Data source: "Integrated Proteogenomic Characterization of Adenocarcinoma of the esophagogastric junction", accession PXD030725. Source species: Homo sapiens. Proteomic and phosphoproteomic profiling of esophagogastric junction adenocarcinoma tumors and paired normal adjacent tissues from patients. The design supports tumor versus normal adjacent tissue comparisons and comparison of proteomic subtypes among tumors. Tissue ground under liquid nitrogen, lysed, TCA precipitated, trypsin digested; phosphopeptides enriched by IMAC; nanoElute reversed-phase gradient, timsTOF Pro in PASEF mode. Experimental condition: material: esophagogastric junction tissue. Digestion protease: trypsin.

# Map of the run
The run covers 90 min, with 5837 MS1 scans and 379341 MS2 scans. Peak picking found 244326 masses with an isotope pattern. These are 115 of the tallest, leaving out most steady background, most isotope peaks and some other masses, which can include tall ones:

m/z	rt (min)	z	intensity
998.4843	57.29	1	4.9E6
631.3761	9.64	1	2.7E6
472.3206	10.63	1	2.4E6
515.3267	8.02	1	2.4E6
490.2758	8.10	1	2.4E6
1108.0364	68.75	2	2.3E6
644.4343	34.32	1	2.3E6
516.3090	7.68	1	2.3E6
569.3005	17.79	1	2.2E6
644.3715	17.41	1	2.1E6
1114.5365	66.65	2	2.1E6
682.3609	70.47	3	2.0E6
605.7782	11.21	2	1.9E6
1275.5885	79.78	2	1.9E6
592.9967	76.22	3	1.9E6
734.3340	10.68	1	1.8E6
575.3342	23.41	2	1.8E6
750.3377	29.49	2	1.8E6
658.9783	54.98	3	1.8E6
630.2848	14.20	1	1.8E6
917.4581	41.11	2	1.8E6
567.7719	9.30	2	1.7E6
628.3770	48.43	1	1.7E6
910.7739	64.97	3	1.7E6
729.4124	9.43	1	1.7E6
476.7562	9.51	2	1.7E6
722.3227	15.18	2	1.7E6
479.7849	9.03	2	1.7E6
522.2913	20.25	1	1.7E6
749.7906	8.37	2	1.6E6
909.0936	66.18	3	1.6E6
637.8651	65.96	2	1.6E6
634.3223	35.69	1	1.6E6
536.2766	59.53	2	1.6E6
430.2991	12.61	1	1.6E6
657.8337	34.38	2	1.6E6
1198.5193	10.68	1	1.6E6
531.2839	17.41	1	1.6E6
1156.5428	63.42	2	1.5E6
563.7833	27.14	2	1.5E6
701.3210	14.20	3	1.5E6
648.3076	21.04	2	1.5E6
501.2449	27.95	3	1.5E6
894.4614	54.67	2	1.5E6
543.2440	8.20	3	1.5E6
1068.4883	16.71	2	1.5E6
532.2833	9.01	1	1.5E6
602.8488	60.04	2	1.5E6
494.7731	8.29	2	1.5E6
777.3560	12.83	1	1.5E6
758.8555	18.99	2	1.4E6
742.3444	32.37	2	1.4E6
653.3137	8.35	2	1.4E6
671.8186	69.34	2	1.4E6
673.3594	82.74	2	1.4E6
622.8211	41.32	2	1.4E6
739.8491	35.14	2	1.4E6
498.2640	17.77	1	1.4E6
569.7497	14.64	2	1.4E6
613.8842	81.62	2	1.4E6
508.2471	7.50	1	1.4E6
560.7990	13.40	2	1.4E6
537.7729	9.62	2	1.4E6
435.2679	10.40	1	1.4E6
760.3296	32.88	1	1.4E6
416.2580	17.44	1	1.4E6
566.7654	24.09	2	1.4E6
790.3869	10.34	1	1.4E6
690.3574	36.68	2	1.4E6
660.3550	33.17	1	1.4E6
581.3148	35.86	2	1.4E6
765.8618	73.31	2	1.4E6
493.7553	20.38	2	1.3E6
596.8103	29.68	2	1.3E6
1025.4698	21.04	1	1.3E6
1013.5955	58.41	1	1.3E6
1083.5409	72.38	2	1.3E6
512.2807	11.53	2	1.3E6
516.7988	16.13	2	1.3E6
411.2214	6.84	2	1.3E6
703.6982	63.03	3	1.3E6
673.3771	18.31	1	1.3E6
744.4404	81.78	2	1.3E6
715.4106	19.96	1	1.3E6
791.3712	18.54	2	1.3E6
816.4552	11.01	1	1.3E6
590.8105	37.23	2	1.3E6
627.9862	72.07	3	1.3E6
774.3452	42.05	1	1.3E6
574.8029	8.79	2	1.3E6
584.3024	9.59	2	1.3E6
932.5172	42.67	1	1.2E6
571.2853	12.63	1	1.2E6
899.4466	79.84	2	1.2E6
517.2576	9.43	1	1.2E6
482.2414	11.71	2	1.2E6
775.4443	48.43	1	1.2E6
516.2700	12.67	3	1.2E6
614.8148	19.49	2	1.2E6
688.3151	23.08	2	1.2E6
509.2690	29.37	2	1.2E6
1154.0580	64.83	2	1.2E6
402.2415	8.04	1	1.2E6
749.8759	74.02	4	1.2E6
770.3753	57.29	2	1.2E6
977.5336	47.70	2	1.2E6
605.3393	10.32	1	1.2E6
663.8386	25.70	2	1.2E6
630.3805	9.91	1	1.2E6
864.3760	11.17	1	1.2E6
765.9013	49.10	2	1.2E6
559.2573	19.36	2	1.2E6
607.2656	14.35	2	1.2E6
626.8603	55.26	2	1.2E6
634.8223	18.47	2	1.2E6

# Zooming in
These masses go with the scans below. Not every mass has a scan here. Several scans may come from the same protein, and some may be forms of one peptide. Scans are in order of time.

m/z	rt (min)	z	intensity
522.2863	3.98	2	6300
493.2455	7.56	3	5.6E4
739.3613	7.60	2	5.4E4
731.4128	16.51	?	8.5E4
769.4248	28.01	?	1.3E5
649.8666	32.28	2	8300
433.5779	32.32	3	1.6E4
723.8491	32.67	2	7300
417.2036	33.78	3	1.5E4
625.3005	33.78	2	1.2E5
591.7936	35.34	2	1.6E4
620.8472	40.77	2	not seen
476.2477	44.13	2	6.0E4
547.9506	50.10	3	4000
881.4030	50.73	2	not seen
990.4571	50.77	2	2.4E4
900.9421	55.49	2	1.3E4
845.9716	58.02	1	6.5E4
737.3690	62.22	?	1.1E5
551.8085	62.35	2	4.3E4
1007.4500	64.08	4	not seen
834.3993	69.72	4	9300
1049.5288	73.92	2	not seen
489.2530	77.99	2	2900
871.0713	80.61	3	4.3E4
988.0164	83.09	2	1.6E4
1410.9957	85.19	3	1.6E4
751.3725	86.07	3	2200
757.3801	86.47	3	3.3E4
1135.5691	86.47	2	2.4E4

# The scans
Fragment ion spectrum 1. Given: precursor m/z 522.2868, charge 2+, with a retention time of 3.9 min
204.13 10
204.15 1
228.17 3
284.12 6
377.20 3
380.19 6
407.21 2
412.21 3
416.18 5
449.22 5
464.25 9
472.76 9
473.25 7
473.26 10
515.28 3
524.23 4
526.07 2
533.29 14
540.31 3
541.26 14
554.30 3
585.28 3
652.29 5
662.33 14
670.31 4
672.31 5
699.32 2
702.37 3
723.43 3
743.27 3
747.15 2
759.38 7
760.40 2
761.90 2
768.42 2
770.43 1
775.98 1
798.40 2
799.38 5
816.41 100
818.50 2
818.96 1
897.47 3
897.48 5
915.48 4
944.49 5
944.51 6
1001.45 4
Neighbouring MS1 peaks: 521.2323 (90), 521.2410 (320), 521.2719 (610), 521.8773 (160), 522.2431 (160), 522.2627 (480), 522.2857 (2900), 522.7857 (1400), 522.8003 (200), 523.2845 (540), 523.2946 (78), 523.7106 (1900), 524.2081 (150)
Plausible peptides: {"VKGPEKEEK": "99%"}
From: Nicotinamide N-methyltransferase (NNMT, P40261)
Assignments:
228.17,b2
380.19,y6^2+
464.25,y8-NH3^2+
472.76,y8^2+
473.26,y8^2+ isotope
515.28,y4-H2O
533.29,y4
662.33,y5
759.38,y6
768.42,b7
798.40,y7-H2O
799.38,y7-NH3
816.41,y7
897.47,b8
944.51,y8

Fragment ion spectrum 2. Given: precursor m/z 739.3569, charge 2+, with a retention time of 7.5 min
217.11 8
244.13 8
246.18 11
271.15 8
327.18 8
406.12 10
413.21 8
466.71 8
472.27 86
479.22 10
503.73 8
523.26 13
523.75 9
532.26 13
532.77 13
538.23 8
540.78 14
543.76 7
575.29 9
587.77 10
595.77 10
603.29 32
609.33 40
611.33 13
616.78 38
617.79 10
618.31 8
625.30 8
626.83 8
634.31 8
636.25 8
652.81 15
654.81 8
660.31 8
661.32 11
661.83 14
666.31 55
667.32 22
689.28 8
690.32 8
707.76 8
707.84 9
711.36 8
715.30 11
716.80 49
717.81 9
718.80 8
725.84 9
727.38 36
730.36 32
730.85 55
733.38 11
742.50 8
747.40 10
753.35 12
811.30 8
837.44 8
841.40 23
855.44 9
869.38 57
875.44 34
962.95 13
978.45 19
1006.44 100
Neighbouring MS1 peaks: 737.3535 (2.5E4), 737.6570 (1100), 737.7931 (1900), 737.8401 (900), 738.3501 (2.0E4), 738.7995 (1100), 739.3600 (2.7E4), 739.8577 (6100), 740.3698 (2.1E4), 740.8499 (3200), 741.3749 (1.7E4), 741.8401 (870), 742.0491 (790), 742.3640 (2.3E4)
Plausible peptides: {"FRPSDEHHPEVK": "99%"}
From: Phospholysine phosphohistidine inorganic pyrophosphate phosphatase (LHPP, Q9H008)
Assignments:
246.18,y2
472.27,y4
503.73,b8^2+
575.29,a5
587.77,y10^2+
603.29,b5
609.33,y5
616.78,b10^2+
666.31,b11^2+
715.30,b6-NH3
730.36,precursor-H2O^2+
730.85,precursor-NH3^2+
869.38,b7
875.44,y7
978.45,a8
1006.44,b8

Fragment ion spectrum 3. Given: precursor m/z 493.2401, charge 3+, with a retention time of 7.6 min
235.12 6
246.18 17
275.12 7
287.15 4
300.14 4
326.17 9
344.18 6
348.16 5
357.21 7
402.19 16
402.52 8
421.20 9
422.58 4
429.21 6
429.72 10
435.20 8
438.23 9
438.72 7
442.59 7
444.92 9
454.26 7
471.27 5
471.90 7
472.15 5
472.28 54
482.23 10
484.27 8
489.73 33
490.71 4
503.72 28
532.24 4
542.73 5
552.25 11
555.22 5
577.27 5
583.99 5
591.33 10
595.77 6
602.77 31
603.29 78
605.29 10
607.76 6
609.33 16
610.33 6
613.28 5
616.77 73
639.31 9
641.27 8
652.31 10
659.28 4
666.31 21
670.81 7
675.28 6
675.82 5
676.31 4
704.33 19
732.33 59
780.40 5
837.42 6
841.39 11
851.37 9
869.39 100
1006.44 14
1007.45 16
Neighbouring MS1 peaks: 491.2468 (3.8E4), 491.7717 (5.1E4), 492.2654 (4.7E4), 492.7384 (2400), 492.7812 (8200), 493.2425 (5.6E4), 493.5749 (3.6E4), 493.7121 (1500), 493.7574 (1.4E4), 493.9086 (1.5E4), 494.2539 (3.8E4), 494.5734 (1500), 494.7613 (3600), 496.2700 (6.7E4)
Same neutral mass as scan 2, in a different charge state and at about the same time. Recurring here: scan 2's b7, b8, b8^2+, b10^2+, b11^2+, y2, y4 and y5.
Plausible peptides: {"FRPSDEHHPEVK": "99%"}
From: Phospholysine phosphohistidine inorganic pyrophosphate phosphatase (LHPP, Q9H008)
Assignments:
235.12,int. HP
246.18,y2
275.12,int. HH
287.15,b2-NH3
326.17,int. PEV
357.21,y3-H2O
429.21,y7-H2O^2+
435.20,b7^2+
438.23,y7^2+
454.26,y4-H2O
472.28,y4
503.72,b8^2+
552.25,b9^2+
591.33,y5-H2O
603.29,b5
607.76,b10-H2O^2+
609.33,y5
616.77,b10^2+
666.31,b11^2+
704.33,a6
732.33,b6
841.39,a7
851.37,b7-H2O
869.39,b7
1006.44,b8
1007.45,b8 isotope

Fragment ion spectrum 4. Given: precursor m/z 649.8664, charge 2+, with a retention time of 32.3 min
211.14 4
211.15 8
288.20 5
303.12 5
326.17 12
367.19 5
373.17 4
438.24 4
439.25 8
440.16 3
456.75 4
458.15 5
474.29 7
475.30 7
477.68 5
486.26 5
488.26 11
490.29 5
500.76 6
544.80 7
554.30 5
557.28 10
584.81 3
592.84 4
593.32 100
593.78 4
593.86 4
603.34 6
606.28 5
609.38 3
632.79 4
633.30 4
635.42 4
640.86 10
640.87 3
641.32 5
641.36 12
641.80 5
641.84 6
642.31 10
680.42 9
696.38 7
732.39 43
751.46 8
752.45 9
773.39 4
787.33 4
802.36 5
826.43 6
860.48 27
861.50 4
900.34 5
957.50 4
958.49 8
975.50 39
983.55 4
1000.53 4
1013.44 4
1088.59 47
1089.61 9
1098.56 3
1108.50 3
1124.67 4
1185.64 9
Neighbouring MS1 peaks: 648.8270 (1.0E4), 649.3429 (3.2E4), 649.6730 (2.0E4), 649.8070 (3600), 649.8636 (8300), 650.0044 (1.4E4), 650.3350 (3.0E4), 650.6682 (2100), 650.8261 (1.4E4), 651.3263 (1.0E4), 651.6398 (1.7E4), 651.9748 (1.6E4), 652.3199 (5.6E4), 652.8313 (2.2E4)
Plausible peptides: {"LPIDKEEVSLR": "99%"}
From: Structural maintenance of chromosomes protein 3 (SMC3, Q9UQE7)
Assignments:
211.15,b2
288.20,y2
326.17,int. PID
373.17,int. DKE
439.25,b4
486.26,int. IDKE
488.26,y8^2+
544.80,y9^2+
554.30,b10-NH3^2+
584.81,y10-NH3^2+
593.32,y10^2+
603.34,y5
640.86,precursor-H2O^2+
641.36,precursor-NH3^2+
696.38,b6
732.39,y6
860.48,y7
957.50,y8-H2O
958.49,y8-NH3
975.50,y8
1088.59,y9
1185.64,y10

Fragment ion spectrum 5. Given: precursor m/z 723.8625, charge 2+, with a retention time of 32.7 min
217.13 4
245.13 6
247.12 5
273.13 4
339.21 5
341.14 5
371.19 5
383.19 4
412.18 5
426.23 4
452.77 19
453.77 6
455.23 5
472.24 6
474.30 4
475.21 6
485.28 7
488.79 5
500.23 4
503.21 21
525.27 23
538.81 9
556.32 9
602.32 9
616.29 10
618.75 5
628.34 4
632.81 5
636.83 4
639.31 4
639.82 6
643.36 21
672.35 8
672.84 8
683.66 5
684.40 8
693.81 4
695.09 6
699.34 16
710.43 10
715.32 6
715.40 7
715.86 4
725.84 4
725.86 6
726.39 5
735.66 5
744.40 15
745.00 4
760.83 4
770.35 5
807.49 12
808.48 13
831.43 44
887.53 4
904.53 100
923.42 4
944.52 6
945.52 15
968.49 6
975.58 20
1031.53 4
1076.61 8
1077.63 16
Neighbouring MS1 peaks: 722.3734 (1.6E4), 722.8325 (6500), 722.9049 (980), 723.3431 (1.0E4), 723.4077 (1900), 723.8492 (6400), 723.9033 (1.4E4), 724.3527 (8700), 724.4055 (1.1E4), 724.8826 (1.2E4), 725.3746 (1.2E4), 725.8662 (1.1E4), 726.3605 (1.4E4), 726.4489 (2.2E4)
Plausible peptides: {"LMEEISTSAAPAAR": "99%"}
From: E1A-binding protein p400 (EP400, Q96L91)
Assignments:
245.13,b2
485.28,y5
503.21,b4
556.32,y6
616.29,b5
643.36,y7
726.39,y8-H2O
744.40,y8
831.43,y9
944.52,y10

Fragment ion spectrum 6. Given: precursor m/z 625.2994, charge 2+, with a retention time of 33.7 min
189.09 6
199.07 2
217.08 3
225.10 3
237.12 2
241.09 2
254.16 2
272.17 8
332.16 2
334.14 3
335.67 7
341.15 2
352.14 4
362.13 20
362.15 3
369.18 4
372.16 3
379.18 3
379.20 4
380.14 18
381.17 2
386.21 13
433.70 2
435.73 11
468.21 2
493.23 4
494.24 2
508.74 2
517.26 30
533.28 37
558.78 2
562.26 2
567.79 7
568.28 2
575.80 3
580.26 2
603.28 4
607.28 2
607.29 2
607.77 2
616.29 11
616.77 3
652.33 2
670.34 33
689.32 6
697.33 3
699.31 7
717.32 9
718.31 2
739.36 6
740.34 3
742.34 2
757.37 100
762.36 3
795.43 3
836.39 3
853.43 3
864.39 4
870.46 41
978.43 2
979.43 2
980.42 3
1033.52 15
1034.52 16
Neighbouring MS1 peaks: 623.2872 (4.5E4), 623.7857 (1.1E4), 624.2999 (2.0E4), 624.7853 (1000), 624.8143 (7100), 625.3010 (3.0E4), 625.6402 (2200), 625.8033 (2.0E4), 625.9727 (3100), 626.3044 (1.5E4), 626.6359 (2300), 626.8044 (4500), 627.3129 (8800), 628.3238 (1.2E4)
Plausible peptides: {"DTYLSHFNPR": "99%"}
From: Nicotinamide N-methyltransferase (NNMT, P40261)
Assignments:
189.09,a2
199.07,b2-H2O
217.08,b2
225.10,int. SH
272.17,y2
335.67,y5^2+
352.14,a3
362.13,b3-H2O
372.16,int. SHF
379.18,y6^2+
380.14,b3
386.21,y3
435.73,y7^2+
493.23,b4
508.74,y8-NH3^2+
517.26,y8^2+
533.28,y4
558.78,y9-H2O^2+
562.26,b5-H2O
567.79,y9^2+
580.26,b5
616.29,precursor-H2O^2+
670.34,y5
689.32,a6
699.31,b6-H2O
717.32,b6
739.36,y6-H2O
740.34,y6-NH3
757.37,y6
836.39,a7
853.43,y7-NH3
864.39,b7
870.46,y7
978.43,b8
979.43,b8 isotope
1033.52,y8
1034.52,y8 isotope

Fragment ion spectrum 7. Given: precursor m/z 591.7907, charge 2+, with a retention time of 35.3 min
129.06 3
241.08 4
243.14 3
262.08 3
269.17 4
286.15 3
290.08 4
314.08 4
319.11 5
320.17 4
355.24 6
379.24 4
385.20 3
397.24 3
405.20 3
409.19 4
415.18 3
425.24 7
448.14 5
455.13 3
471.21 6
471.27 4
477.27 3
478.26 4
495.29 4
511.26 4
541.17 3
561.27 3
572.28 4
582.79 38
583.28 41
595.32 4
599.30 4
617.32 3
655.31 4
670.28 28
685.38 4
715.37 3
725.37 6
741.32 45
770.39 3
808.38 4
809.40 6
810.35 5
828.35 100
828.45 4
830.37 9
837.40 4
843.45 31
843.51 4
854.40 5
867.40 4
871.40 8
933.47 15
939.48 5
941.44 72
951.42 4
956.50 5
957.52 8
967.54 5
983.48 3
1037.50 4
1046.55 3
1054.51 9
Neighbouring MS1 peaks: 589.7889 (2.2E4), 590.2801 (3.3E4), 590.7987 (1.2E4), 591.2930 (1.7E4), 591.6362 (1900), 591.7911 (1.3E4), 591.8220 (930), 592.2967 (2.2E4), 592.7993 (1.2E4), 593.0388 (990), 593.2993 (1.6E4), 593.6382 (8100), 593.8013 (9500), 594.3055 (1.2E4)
Plausible peptides: {"QLLSAC[Carbamidomethyl]ESFK": "99%"}
From: Nicotinamide N-methyltransferase (NNMT, P40261)
Assignments:
319.11,int. SAC[Carbamidomethyl]
355.24,b3
425.24,b4-NH3
471.21,y8^2+
495.29,b5-H2O
582.79,precursor-H2O^2+
583.28,precursor-NH3^2+
655.31,b6-H2O
670.28,y5
741.32,y6
810.35,y7-H2O
828.35,y7
871.40,b8-H2O
941.44,y8
1037.50,y9-NH3
1054.51,y9

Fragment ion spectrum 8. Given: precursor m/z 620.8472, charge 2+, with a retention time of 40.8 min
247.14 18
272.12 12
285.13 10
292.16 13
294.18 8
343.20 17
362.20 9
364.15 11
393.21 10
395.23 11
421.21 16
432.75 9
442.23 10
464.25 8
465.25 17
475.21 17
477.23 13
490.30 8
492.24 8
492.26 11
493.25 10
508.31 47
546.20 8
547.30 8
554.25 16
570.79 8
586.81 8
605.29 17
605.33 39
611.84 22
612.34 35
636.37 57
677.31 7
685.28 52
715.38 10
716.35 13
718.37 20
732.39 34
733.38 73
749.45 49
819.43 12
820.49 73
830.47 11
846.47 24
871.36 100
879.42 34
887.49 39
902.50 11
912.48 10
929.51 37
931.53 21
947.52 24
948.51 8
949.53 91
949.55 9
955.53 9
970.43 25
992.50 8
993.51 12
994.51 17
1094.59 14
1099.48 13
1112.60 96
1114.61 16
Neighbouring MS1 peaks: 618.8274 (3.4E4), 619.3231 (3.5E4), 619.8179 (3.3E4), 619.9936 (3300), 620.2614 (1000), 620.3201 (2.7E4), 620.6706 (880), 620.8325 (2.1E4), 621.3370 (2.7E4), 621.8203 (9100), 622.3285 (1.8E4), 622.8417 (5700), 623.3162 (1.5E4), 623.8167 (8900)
Plausible peptides: {"KYEAIQLTFK": "99%"}
From: Structural maintenance of chromosomes protein 3 (SMC3, Q9UQE7)
Assignments:
292.16,b2
294.18,y2
343.20,int. QLT
393.21,a3
395.23,y3
421.21,b3
442.23,int. EAIQ
464.25,a4
475.21,b4-NH3
477.23,int. YEAI
490.30,y4-H2O
492.24,b4
508.31,y4
605.33,b5
611.84,precursor-H2O^2+
612.34,precursor-NH3^2+
636.37,y5
715.38,b6-H2O
716.35,b6-NH3
733.38,b6
749.45,y6
820.49,y7
846.47,b7
929.51,b8-H2O
931.53,y8-H2O
947.52,b8
949.53,y8
1094.59,b9
1112.60,y9
Likely co-fragmented peptide: AAEVWMDEYK, charge 2, m/z 621.28; its peaks: y5 685.28, y6 871.36, y7 970.43, y8 1099.48

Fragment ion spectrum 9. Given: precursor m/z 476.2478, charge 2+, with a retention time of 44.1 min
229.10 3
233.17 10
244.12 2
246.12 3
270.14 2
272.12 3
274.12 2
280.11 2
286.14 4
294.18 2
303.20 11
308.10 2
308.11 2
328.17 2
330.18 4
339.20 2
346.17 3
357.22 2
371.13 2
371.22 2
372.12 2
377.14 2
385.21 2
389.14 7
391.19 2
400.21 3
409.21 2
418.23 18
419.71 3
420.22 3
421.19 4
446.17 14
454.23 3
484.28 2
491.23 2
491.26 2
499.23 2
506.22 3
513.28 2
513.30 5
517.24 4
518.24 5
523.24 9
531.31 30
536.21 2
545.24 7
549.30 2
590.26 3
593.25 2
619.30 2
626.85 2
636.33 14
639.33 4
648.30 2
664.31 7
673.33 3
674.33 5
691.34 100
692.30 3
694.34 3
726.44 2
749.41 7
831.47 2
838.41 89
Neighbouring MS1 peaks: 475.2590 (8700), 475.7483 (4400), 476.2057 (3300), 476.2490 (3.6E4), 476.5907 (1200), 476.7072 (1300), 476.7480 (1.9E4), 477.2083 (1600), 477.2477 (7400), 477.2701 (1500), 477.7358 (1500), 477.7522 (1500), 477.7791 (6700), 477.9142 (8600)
Plausible peptides: {"IFC[Carbamidomethyl]LDGVK": "99%"}
From: Nicotinamide N-methyltransferase (NNMT, P40261)
Assignments:
233.17,a2
246.12,int. C[Carbamidomethyl]L-CO
272.12,int. DGV
274.12,int. C[Carbamidomethyl]L
286.14,int. LDG
303.20,y3
346.17,y6^2+
385.21,int. LDGV
400.21,y4-H2O
418.23,y4
419.71,y7^2+
421.19,b3
446.17,int. C[Carbamidomethyl]LDG
513.30,y5-H2O
531.31,y5
536.21,int. FC[Carbamidomethyl]LD
673.33,y6-H2O
691.34,y6
838.41,y7

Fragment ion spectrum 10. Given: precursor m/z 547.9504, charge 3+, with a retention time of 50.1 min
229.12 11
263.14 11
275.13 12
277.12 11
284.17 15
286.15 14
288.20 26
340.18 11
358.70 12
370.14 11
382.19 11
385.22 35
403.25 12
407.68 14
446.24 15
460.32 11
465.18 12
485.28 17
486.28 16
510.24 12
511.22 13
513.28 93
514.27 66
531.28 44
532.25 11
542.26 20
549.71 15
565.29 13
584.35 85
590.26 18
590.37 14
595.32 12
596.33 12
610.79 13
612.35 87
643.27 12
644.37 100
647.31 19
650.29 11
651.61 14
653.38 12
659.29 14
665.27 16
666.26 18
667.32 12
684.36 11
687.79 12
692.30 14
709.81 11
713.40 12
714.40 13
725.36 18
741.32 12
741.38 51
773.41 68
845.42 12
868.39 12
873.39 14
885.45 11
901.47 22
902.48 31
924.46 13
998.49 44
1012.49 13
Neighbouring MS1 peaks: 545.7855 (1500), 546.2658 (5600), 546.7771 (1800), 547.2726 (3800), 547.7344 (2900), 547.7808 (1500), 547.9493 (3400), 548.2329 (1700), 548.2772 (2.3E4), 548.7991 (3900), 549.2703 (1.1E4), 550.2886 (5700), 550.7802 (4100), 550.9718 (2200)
Plausible peptides: {"RLDQVEQELNELR": "99%"}
From: Structural maintenance of chromosomes protein 3 (SMC3, Q9UQE7)
Assignments:
288.20,y2
385.22,b3
485.28,a4
513.28,b4
531.28,y4
565.29,y9^2+
584.35,a5
595.32,b5-NH3
612.35,b5
644.37,y5
725.36,b12-H2O^2+
741.38,b6
773.41,y6
901.47,y7
998.49,b8
1012.49,y8-H2O

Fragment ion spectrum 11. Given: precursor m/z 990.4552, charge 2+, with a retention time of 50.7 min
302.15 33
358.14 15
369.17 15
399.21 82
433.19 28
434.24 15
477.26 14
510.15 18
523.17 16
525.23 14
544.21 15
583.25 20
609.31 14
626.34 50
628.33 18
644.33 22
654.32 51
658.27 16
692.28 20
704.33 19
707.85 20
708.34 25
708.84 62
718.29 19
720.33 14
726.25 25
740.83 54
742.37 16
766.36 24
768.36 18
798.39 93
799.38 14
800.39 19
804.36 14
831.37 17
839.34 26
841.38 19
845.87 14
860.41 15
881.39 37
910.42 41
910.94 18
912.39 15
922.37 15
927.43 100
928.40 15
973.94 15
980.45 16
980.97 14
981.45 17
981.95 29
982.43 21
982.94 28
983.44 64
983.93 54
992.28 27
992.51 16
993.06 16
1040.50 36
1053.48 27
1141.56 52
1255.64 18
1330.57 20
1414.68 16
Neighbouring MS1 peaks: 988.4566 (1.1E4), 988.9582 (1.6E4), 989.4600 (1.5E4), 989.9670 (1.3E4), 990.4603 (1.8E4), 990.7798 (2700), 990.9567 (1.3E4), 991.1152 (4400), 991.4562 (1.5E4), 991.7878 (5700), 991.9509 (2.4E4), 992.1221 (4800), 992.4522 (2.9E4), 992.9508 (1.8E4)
Plausible peptides: {"AFTMDC[Carbamidomethyl]ITLEGDQVSHR": "99%"}
From: Structural maintenance of chromosomes protein 3 (SMC3, Q9UQE7)
Assignments:
302.15,b3-H2O
399.21,y3
433.19,b4-H2O
609.31,y5-NH3
626.34,y5
707.85,y12^2+
726.25,b6
798.39,y7
839.34,b7
881.39,y15^2+
922.37,b8-H2O
927.43,y8
981.45,precursor-H2O^2+
981.95,precursor-H2O^2+ isotope
1040.50,y9
1053.48,b9
1141.56,y10
1414.68,y12

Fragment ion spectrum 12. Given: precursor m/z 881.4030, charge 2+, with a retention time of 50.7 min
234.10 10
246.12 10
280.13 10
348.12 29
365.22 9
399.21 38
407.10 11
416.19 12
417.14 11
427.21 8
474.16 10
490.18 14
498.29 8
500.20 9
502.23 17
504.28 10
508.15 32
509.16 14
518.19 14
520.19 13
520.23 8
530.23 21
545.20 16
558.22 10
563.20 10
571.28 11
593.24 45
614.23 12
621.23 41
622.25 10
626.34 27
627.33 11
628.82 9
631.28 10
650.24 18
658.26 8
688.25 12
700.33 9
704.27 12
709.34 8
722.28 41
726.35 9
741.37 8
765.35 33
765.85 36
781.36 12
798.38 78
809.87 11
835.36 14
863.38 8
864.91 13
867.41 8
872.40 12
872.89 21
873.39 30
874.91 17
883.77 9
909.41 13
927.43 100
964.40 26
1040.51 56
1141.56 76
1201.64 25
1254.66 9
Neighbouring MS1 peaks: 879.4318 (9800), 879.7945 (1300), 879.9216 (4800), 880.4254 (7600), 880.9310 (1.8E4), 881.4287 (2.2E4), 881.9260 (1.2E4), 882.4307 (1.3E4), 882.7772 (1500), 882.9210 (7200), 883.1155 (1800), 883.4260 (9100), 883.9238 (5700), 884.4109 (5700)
Compared with scan 11, this peptide measures about 218.10 Da lighter. Recurring here: scan 11's y3, y5, y7, y8, y9 and y10. Shifted by that mass: scan 11's b6 to 508.15 (b4 here), b7 to 621.23 (b5 here), b9 to 835.36 (b7 here).
Plausible peptides: {"TMDC[Carbamidomethyl]ITLEGDQVSHR": "99%"}
From: Structural maintenance of chromosomes protein 3 (SMC3, Q9UQE7)
Assignments:
348.12,b3
399.21,y3
407.10,int. MDC[Carbamidomethyl]
508.15,b4
571.28,y10^2+
593.24,a5
621.23,b5
626.34,y5
704.27,b6-H2O
722.28,b6
741.37,y6
765.35,y13^2+
765.85,y13^2+ isotope
781.36,y7-NH3
798.38,y7
835.36,b7
872.40,precursor-H2O^2+
872.89,precursor-NH3^2+
873.39,precursor-NH3^2+ isotope
909.41,y8-H2O
927.43,y8
964.40,b8
1040.51,y9
1141.56,y10
1254.66,y11

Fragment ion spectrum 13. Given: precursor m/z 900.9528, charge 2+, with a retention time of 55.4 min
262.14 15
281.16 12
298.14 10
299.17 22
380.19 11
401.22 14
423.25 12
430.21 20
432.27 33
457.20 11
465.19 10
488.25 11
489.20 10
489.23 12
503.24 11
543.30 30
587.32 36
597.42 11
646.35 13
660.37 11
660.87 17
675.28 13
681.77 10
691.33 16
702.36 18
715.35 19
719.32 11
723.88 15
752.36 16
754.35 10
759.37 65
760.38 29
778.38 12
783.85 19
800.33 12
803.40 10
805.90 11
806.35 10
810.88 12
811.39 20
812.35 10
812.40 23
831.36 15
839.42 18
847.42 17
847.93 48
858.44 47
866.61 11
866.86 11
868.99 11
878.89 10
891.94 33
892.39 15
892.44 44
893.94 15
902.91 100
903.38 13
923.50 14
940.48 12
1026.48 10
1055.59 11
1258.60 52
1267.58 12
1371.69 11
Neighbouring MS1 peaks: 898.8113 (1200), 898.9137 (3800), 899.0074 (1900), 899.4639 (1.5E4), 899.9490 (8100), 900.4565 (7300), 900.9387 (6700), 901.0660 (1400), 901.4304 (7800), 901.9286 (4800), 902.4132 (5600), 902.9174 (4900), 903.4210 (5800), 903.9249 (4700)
Plausible peptides: {"QAVMIGDDIVGDVGGAQR": "98%"}
From: Phospholysine phosphohistidine inorganic pyrophosphate phosphatase (LHPP, Q9H008)
Assignments:
281.16,b3-H2O
299.17,b3
401.22,int. VMIG
430.21,b4
488.25,y5
543.30,b5
587.32,y6
702.36,y7
715.35,b7
759.37,y8
812.35,b8-H2O
858.44,y9
891.94,precursor-H2O^2+
892.44,precursor-NH3^2+
1258.60,y13
1371.69,y14

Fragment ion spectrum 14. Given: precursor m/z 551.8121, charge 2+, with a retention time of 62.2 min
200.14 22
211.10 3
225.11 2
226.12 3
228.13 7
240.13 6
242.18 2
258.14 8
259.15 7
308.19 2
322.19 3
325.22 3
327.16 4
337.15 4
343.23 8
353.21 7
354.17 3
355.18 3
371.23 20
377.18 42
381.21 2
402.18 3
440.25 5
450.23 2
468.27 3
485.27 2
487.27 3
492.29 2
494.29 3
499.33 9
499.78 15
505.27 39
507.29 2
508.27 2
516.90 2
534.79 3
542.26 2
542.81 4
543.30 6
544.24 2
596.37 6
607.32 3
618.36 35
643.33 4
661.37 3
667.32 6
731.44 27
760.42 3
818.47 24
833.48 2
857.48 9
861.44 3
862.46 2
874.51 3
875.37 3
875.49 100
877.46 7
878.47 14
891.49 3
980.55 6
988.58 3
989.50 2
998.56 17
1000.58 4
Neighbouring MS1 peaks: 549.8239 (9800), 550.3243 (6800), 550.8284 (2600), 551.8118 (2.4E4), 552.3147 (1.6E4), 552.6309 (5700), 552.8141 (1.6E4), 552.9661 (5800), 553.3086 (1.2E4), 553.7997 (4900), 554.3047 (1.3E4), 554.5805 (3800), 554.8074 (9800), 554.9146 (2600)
Plausible peptides: {"NLGSLLKPGGF": "99%"}
From: Nicotinamide N-methyltransferase (NNMT, P40261)
Assignments:
200.14,a2
211.10,b2-NH3
228.13,b2
354.17,b4-H2O
371.23,int. LGSL
377.18,y4
485.27,b5
505.27,y5
542.81,precursor-H2O^2+
543.30,precursor-NH3^2+
618.36,y6
731.44,y7
818.47,y8
857.48,y9-H2O
875.49,y9
988.58,y10

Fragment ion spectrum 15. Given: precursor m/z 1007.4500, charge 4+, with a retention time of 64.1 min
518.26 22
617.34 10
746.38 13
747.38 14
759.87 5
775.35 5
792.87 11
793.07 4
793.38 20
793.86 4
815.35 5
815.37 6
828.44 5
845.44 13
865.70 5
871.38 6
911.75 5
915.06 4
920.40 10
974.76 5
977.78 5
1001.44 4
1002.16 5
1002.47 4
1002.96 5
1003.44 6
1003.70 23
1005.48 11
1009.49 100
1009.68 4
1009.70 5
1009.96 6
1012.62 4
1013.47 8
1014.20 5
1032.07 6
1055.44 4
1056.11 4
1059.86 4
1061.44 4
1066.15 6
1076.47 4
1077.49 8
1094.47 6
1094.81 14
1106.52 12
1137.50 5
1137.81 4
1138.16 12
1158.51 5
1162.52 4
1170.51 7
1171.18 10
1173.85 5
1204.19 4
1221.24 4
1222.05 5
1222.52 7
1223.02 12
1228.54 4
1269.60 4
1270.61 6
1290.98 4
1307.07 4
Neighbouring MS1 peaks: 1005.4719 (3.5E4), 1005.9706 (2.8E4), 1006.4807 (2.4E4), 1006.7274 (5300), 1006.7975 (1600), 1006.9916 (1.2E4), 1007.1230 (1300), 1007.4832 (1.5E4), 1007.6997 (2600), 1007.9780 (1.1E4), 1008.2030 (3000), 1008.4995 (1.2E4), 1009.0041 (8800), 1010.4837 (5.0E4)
Plausible peptides: {"GINQHVQN[Deamidated]GYHGIVMNNFEC[Carbamidomethyl]EPAFYTC[Carbamidomethyl]VEVTAGNR": "60%", "GIN[Deamidated]QHVQNGYHGIVMNNFEC[Carbamidomethyl]EPAFYTC[Carbamidomethyl]VEVTAGNR": "10%"}
The fragments leave the site open.
From: Structural maintenance of chromosomes protein 3 (SMC3, Q9UQE7), if the peptide is right
Assignments under the best match:
518.26,y5
617.34,y6
746.38,y7
759.87,b14^2+
792.87,y14^2+
793.38,y14^2+ isotope
828.44,y8-NH3
845.44,y8
1002.96,precursor-H2O^4+
1005.48,y9
1061.44,b27^3+
1077.49,b19^2+
1094.47,b28^3+
1094.81,b28^3+ isotope
1106.52,y10
1137.50,b29^3+
1170.51,b30^3+
1204.19,b31^3+
1222.05,b21^2+
1269.60,y11
1270.61,y11 isotope

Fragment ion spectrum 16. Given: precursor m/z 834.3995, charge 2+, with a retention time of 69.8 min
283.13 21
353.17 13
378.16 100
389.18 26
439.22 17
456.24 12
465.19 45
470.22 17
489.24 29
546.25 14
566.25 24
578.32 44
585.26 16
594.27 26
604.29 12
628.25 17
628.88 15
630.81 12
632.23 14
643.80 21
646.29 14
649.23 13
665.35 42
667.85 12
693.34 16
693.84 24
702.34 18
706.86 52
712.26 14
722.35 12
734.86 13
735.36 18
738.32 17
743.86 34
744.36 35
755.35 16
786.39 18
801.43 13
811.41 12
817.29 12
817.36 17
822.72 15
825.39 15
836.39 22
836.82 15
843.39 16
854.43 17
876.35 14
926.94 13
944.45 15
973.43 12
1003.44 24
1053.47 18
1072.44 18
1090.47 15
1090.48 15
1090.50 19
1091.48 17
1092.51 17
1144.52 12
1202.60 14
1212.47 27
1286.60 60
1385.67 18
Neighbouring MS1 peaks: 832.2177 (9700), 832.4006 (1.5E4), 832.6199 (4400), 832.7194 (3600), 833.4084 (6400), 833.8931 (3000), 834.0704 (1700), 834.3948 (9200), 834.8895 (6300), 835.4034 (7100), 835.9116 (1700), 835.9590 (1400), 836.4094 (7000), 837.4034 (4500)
Plausible peptides: {"KEPEAFDWSPVVTY": "99%"}
From: Nicotinamide N-methyltransferase (NNMT, P40261)
Assignments:
283.13,y2
578.32,y5
585.26,b10-H2O^2+
594.27,b10^2+
643.80,b11^2+
665.35,y6
693.34,b12^2+
693.84,b12^2+ isotope
702.34,b6
734.86,b13-H2O^2+
735.36,b13-NH3^2+
743.86,b13^2+
744.36,b13^2+ isotope
817.36,b7
825.39,precursor-H2O^2+
1003.44,b8
1090.48,b9
1286.60,b11
1385.67,b12

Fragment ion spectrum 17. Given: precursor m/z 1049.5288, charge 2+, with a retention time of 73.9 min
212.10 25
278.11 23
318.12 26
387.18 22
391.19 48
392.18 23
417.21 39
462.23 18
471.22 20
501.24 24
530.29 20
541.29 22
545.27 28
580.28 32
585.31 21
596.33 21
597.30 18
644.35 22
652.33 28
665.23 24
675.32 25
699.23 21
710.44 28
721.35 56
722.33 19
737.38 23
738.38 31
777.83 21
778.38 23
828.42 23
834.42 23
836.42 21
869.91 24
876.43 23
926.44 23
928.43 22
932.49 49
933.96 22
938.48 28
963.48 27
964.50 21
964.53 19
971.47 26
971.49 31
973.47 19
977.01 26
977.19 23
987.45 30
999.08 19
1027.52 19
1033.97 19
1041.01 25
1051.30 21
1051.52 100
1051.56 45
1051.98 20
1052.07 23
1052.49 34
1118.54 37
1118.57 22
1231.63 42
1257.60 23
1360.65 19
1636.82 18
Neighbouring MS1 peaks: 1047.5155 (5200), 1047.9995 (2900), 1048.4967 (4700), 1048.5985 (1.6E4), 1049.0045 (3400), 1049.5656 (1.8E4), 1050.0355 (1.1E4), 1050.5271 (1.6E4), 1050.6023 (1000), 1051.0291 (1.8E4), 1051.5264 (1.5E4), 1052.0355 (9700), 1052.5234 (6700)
Plausible peptides: {"YALNYLELFHTSIEQEK": "99%"}
From: E1A-binding protein p400 (EP400, Q96L91)
Assignments:
387.18,y3-NH3
462.23,b4
721.35,b6-NH3
737.38,y12^2+
738.38,b6
834.42,y7
932.49,y15^2+
963.48,b8-NH3
971.47,y8
1041.01,precursor-NH3^2+
1118.54,y9
1231.63,y10
1636.82,y13

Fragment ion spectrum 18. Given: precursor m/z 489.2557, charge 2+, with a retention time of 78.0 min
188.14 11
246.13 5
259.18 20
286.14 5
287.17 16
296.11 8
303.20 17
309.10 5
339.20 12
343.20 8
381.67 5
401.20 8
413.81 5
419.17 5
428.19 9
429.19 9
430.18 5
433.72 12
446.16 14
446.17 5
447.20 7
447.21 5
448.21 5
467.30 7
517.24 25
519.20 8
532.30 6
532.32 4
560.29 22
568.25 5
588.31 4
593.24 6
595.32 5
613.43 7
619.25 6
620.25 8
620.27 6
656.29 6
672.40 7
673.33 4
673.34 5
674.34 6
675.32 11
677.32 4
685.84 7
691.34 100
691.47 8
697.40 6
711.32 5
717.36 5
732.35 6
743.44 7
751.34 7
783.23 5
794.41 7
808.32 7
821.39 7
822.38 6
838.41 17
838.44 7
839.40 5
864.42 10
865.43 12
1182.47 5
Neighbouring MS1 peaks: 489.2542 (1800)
Compared with scan 9, the neutral mass is about 26.02 Da heavier. Shared peaks include that scan's y3, y6 and y7. Moved by the same mass: that scan's b3 to 447.21.
Plausible peptides: {"[Delta:H(2)C(2)]-IFC[Carbamidomethyl]LDGVK": "80%"}
From: Nicotinamide N-methyltransferase (NNMT, P40261), if the peptide is right
Assignments:
259.18,a2
286.14,int. LDG
287.17,b2
303.20,y3
401.20,y4-NH3
429.19,b3-H2O
446.17,int. C[Carbamidomethyl]LDG
447.21,b3
560.29,b4
673.33,y6-H2O
675.32,b5
691.34,y6
732.35,b6
821.39,y7-NH3
838.41,y7

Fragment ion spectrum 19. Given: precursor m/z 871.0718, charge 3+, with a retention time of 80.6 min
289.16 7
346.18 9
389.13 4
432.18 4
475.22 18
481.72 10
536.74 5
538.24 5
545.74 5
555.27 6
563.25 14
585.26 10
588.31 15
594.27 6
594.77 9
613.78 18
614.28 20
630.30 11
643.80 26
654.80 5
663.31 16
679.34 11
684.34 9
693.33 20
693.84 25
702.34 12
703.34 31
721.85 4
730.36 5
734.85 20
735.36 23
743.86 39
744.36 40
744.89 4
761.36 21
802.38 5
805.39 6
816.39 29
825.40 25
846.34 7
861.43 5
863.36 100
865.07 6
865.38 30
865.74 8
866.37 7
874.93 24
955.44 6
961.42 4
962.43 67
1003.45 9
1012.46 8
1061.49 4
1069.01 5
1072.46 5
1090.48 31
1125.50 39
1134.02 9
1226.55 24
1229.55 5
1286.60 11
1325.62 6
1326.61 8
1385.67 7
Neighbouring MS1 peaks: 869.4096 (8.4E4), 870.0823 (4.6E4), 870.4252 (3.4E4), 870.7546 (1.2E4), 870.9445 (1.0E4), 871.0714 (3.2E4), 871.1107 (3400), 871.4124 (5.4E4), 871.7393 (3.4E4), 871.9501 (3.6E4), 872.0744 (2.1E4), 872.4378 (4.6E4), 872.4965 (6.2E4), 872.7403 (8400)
Against scan 16, the neutral mass is about 943.41 Da heavier. The peaks in common include scan 16's b8, b9, b10^2+, b11, b11^2+, b12, b12^2+ and b13^2+. Moved by the same mass: scan 16's y2 to 1226.55 (y10 here).
Plausible peptides: {"KEPEAFDWSPVVTYVC[Carbamidomethyl]DLEGNR": "99%"}
From: Nicotinamide N-methyltransferase (NNMT, P40261)
Assignments:
289.16,y2
346.18,y3
432.18,y7^2+
475.22,y4
481.72,y8^2+
536.74,b9-H2O^2+
538.24,b5-NH3
545.74,b9^2+
555.27,b5
563.25,y9^2+
585.26,b10-H2O^2+
588.31,y5
594.27,b10^2+
594.77,b10^2+ isotope
613.78,y10^2+
614.28,y10^2+ isotope
643.80,b11^2+
654.80,y11-NH3^2+
663.31,y11^2+
684.34,b6-H2O
693.33,b12^2+
693.84,b12^2+ isotope
702.34,b6
703.34,y6
734.85,b13-H2O^2+
735.36,b13-NH3^2+
743.86,b13^2+
744.36,b13^2+ isotope
761.36,y13^2+
816.39,b14-H2O^2+
825.40,b14^2+
846.34,y7-NH3
863.36,y7
865.07,precursor-H2O^3+
865.38,precursor-NH3^3+
874.93,b15^2+
955.44,y16^2+
962.43,y8
1003.45,b8
1012.46,b17^2+
1069.01,b18^2+
1072.46,b9-H2O
1090.48,b9
1125.50,y9
1226.55,y10
1286.60,b11
1325.62,y11
1326.61,y11 isotope
1385.67,b12

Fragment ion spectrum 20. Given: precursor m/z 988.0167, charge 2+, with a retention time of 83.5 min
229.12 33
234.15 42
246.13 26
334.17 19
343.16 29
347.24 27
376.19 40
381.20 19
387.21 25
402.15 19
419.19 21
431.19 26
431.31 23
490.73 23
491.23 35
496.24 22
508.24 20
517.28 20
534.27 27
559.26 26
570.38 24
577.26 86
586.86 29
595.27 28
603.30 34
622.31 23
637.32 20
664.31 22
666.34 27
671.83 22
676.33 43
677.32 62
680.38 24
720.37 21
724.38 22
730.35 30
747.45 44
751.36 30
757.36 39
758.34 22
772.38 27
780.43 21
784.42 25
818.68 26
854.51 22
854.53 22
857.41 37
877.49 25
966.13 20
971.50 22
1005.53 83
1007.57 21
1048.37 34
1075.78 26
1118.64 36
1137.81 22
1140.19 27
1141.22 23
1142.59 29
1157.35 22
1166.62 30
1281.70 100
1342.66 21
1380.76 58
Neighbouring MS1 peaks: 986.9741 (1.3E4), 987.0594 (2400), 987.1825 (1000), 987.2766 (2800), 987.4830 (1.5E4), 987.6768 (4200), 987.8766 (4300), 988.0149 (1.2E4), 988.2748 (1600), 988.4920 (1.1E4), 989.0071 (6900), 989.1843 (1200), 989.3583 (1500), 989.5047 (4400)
Plausible peptides: {"GIYSSSVYLEEISSIISK": "90%"}
From: Transcription elongation factor, mitochondrial (TEFM, Q96QE5)
Assignments:
234.15,y2
334.17,b3
508.24,b5
577.26,b6-H2O
595.27,b6
676.33,b7-H2O
747.45,y7
857.41,b8
1005.53,y9
1118.64,y10
1281.70,y11
1380.76,y12

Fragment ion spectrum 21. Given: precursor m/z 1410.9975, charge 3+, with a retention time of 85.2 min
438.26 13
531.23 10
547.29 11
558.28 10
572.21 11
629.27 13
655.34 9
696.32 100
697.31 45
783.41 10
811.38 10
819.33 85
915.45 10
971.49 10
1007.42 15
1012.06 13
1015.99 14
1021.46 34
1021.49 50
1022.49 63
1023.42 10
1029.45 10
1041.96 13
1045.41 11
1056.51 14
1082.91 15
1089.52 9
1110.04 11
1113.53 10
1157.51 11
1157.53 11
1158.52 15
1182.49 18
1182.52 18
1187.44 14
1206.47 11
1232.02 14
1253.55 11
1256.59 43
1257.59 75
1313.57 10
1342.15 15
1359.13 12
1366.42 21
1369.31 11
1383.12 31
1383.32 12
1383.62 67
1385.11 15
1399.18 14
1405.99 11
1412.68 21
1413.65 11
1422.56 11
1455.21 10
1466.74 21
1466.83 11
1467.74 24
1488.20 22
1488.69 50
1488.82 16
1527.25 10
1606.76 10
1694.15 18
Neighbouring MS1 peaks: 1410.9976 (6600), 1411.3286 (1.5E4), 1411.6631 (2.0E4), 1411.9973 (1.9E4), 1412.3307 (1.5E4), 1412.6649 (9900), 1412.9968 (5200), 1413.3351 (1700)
Plausible peptides: {"C[Carbamidomethyl]DVTQSQPLGAVPLPPADC[Carbamidomethyl]VLSTLC[Carbamidomethyl]LDAAC[Carbamidomethyl]PDLPTYC[Carbamidomethyl]R": "60%"}
From: Nicotinamide N-methyltransferase (NNMT, P40261), if the peptide is right
Assignments:
696.32,y5
819.33,b7
1021.49,y8
1022.49,y8 isotope
1157.53,b11
1158.52,b11 isotope
1256.59,b12
1383.12,y24^2+
1383.62,y24^2+ isotope
1466.74,b14
1467.74,b14 isotope
1488.20,y26^2+
1488.69,y26^2+ isotope

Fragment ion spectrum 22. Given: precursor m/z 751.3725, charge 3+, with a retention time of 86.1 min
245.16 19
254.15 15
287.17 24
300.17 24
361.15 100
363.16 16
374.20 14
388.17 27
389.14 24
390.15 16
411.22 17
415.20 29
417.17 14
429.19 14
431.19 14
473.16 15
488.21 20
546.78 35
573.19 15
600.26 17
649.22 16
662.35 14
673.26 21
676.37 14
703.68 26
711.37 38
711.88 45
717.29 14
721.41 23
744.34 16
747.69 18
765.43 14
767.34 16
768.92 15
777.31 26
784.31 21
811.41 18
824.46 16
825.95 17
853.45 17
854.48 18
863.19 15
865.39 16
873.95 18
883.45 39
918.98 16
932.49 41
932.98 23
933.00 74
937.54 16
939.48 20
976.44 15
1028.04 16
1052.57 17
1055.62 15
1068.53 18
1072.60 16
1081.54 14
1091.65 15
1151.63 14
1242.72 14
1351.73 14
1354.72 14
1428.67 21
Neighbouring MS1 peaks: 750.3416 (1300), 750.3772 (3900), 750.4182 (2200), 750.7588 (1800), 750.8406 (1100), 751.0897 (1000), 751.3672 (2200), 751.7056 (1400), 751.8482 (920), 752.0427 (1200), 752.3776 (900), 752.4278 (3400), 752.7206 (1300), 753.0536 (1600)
Plausible peptides: {"AD[Dehydrated]GYVDNLAEAVDLLLQHADK": "80%"}
From: Phospholysine phosphohistidine inorganic pyrophosphate phosphatase (LHPP, Q9H008), if the peptide is right
Assignments:
361.15,a4
389.14,b4
488.21,b5
676.37,y12^2+
711.37,y6
711.88,y13^2+
717.29,b7
824.46,y7
873.95,y16-H2O^2+
932.49,y17^2+
933.00,y17^2+ isotope
937.54,y8
1052.57,y9
1151.63,y10
1351.73,y12
1428.67,b14

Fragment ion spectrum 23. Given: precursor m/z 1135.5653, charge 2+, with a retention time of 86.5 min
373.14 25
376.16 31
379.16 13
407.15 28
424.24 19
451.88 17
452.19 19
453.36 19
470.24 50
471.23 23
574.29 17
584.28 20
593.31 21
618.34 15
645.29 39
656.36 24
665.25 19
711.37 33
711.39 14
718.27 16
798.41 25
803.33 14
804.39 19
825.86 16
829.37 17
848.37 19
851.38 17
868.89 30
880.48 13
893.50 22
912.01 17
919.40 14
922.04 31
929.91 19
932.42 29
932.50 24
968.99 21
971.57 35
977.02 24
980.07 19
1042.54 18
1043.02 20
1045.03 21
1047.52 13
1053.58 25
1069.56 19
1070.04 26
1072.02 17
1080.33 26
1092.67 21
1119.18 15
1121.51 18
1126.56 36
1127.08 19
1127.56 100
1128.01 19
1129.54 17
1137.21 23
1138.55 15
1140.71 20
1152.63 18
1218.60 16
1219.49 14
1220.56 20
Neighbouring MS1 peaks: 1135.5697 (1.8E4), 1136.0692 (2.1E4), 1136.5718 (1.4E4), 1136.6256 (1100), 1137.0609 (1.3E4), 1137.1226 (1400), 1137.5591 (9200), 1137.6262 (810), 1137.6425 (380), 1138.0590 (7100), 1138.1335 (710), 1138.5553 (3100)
Plausible peptides: {"ADGYVDNLAEAVDLLLQHADK": "90%"}
From: Phospholysine phosphohistidine inorganic pyrophosphate phosphatase (LHPP, Q9H008)
Assignments:
379.16,a4
407.15,b4
470.24,y4
711.37,y6
718.27,b7-NH3
848.37,b8
932.50,y17^2+
1042.54,y19^2+
1126.56,precursor-H2O^2+

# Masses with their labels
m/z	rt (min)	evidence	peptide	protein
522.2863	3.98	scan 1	VKGPEKEEK	NNMT
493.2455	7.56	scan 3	FRPSDEHHPEVK	LHPP
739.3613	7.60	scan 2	FRPSDEHHPEVK	LHPP
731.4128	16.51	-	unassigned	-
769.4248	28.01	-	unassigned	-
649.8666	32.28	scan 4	LPIDKEEVSLR	SMC3
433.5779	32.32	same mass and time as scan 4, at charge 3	LPIDKEEVSLR	SMC3
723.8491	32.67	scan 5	LMEEISTSAAPAAR	EP400
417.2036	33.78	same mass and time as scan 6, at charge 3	DTYLSHFNPR	NNMT
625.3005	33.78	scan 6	DTYLSHFNPR	NNMT
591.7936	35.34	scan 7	QLLSAC[Carbamidomethyl]ESFK	NNMT
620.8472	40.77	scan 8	KYEAIQLTFK	SMC3
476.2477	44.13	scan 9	IFC[Carbamidomethyl]LDGVK	NNMT
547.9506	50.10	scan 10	RLDQVEQELNELR	SMC3
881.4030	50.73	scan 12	TMDC[Carbamidomethyl]ITLEGDQVSHR	SMC3
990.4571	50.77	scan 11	AFTMDC[Carbamidomethyl]ITLEGDQVSHR	SMC3
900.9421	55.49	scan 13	QAVMIGDDIVGDVGGAQR	LHPP
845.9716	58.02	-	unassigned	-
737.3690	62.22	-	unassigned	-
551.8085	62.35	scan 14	NLGSLLKPGGF	NNMT
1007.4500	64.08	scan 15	GINQHVQN[Deamidated]GYHGIVMNNFEC[Carbamidomethyl]EPAFYTC[Carbamidomethyl]VEVTAGNR (uncertain)	SMC3, if the peptide is right
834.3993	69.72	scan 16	KEPEAFDWSPVVTY	NNMT
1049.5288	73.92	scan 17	YALNYLELFHTSIEQEK	EP400
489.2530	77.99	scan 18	[Delta:H(2)C(2)]-IFC[Carbamidomethyl]LDGVK (uncertain)	NNMT, if the peptide is right
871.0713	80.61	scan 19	KEPEAFDWSPVVTYVC[Carbamidomethyl]DLEGNR	NNMT
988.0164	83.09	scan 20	GIYSSSVYLEEISSIISK	TEFM
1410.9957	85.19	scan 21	C[Carbamidomethyl]DVTQSQPLGAVPLPPADC[Carbamidomethyl]VLSTLC[Carbamidomethyl]LDAAC[Carbamidomethyl]PDLPTYC[Carbamidomethyl]R (uncertain)	NNMT, if the peptide is right
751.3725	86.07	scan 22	AD[Dehydrated]GYVDNLAEAVDLLLQHADK (uncertain)	LHPP, if the peptide is right
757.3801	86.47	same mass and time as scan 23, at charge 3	ADGYVDNLAEAVDLLLQHADK	LHPP
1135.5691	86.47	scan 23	ADGYVDNLAEAVDLLLQHADK	LHPP

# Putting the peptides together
- Scans 1, 6, 7, 9, 14, 16 and 19: 7 peptides of Nicotinamide N-methyltransferase (NNMT, P40261). These scans cover residues 9-18, 48-55, 70-79, 100-130 and 182-192 of its 264 residues. Scans 18 and 21 may belong here too.
- Scans 2, 3, 13 and 23: 3 peptides of Phospholysine phosphohistidine inorganic pyrophosphate phosphatase (LHPP, Q9H008). These scans cover residues 208-225 and 238-270 of its 270 residues. Scan 22 may belong here too.
- Scans 4, 8, 10, 11 and 12: 5 peptides of Structural maintenance of chromosomes protein 3 (SMC3, Q9UQE7). These scans cover residues 89-99, 645-661, 839-851 and 1025-1034 of its 1217 residues. Scan 15 may belong here too.
- Scans 5 and 17: 2 peptides of E1A-binding protein p400 (EP400, Q96L91). These scans cover residues 1439-1452 and 2165-2181 of its 3159 residues.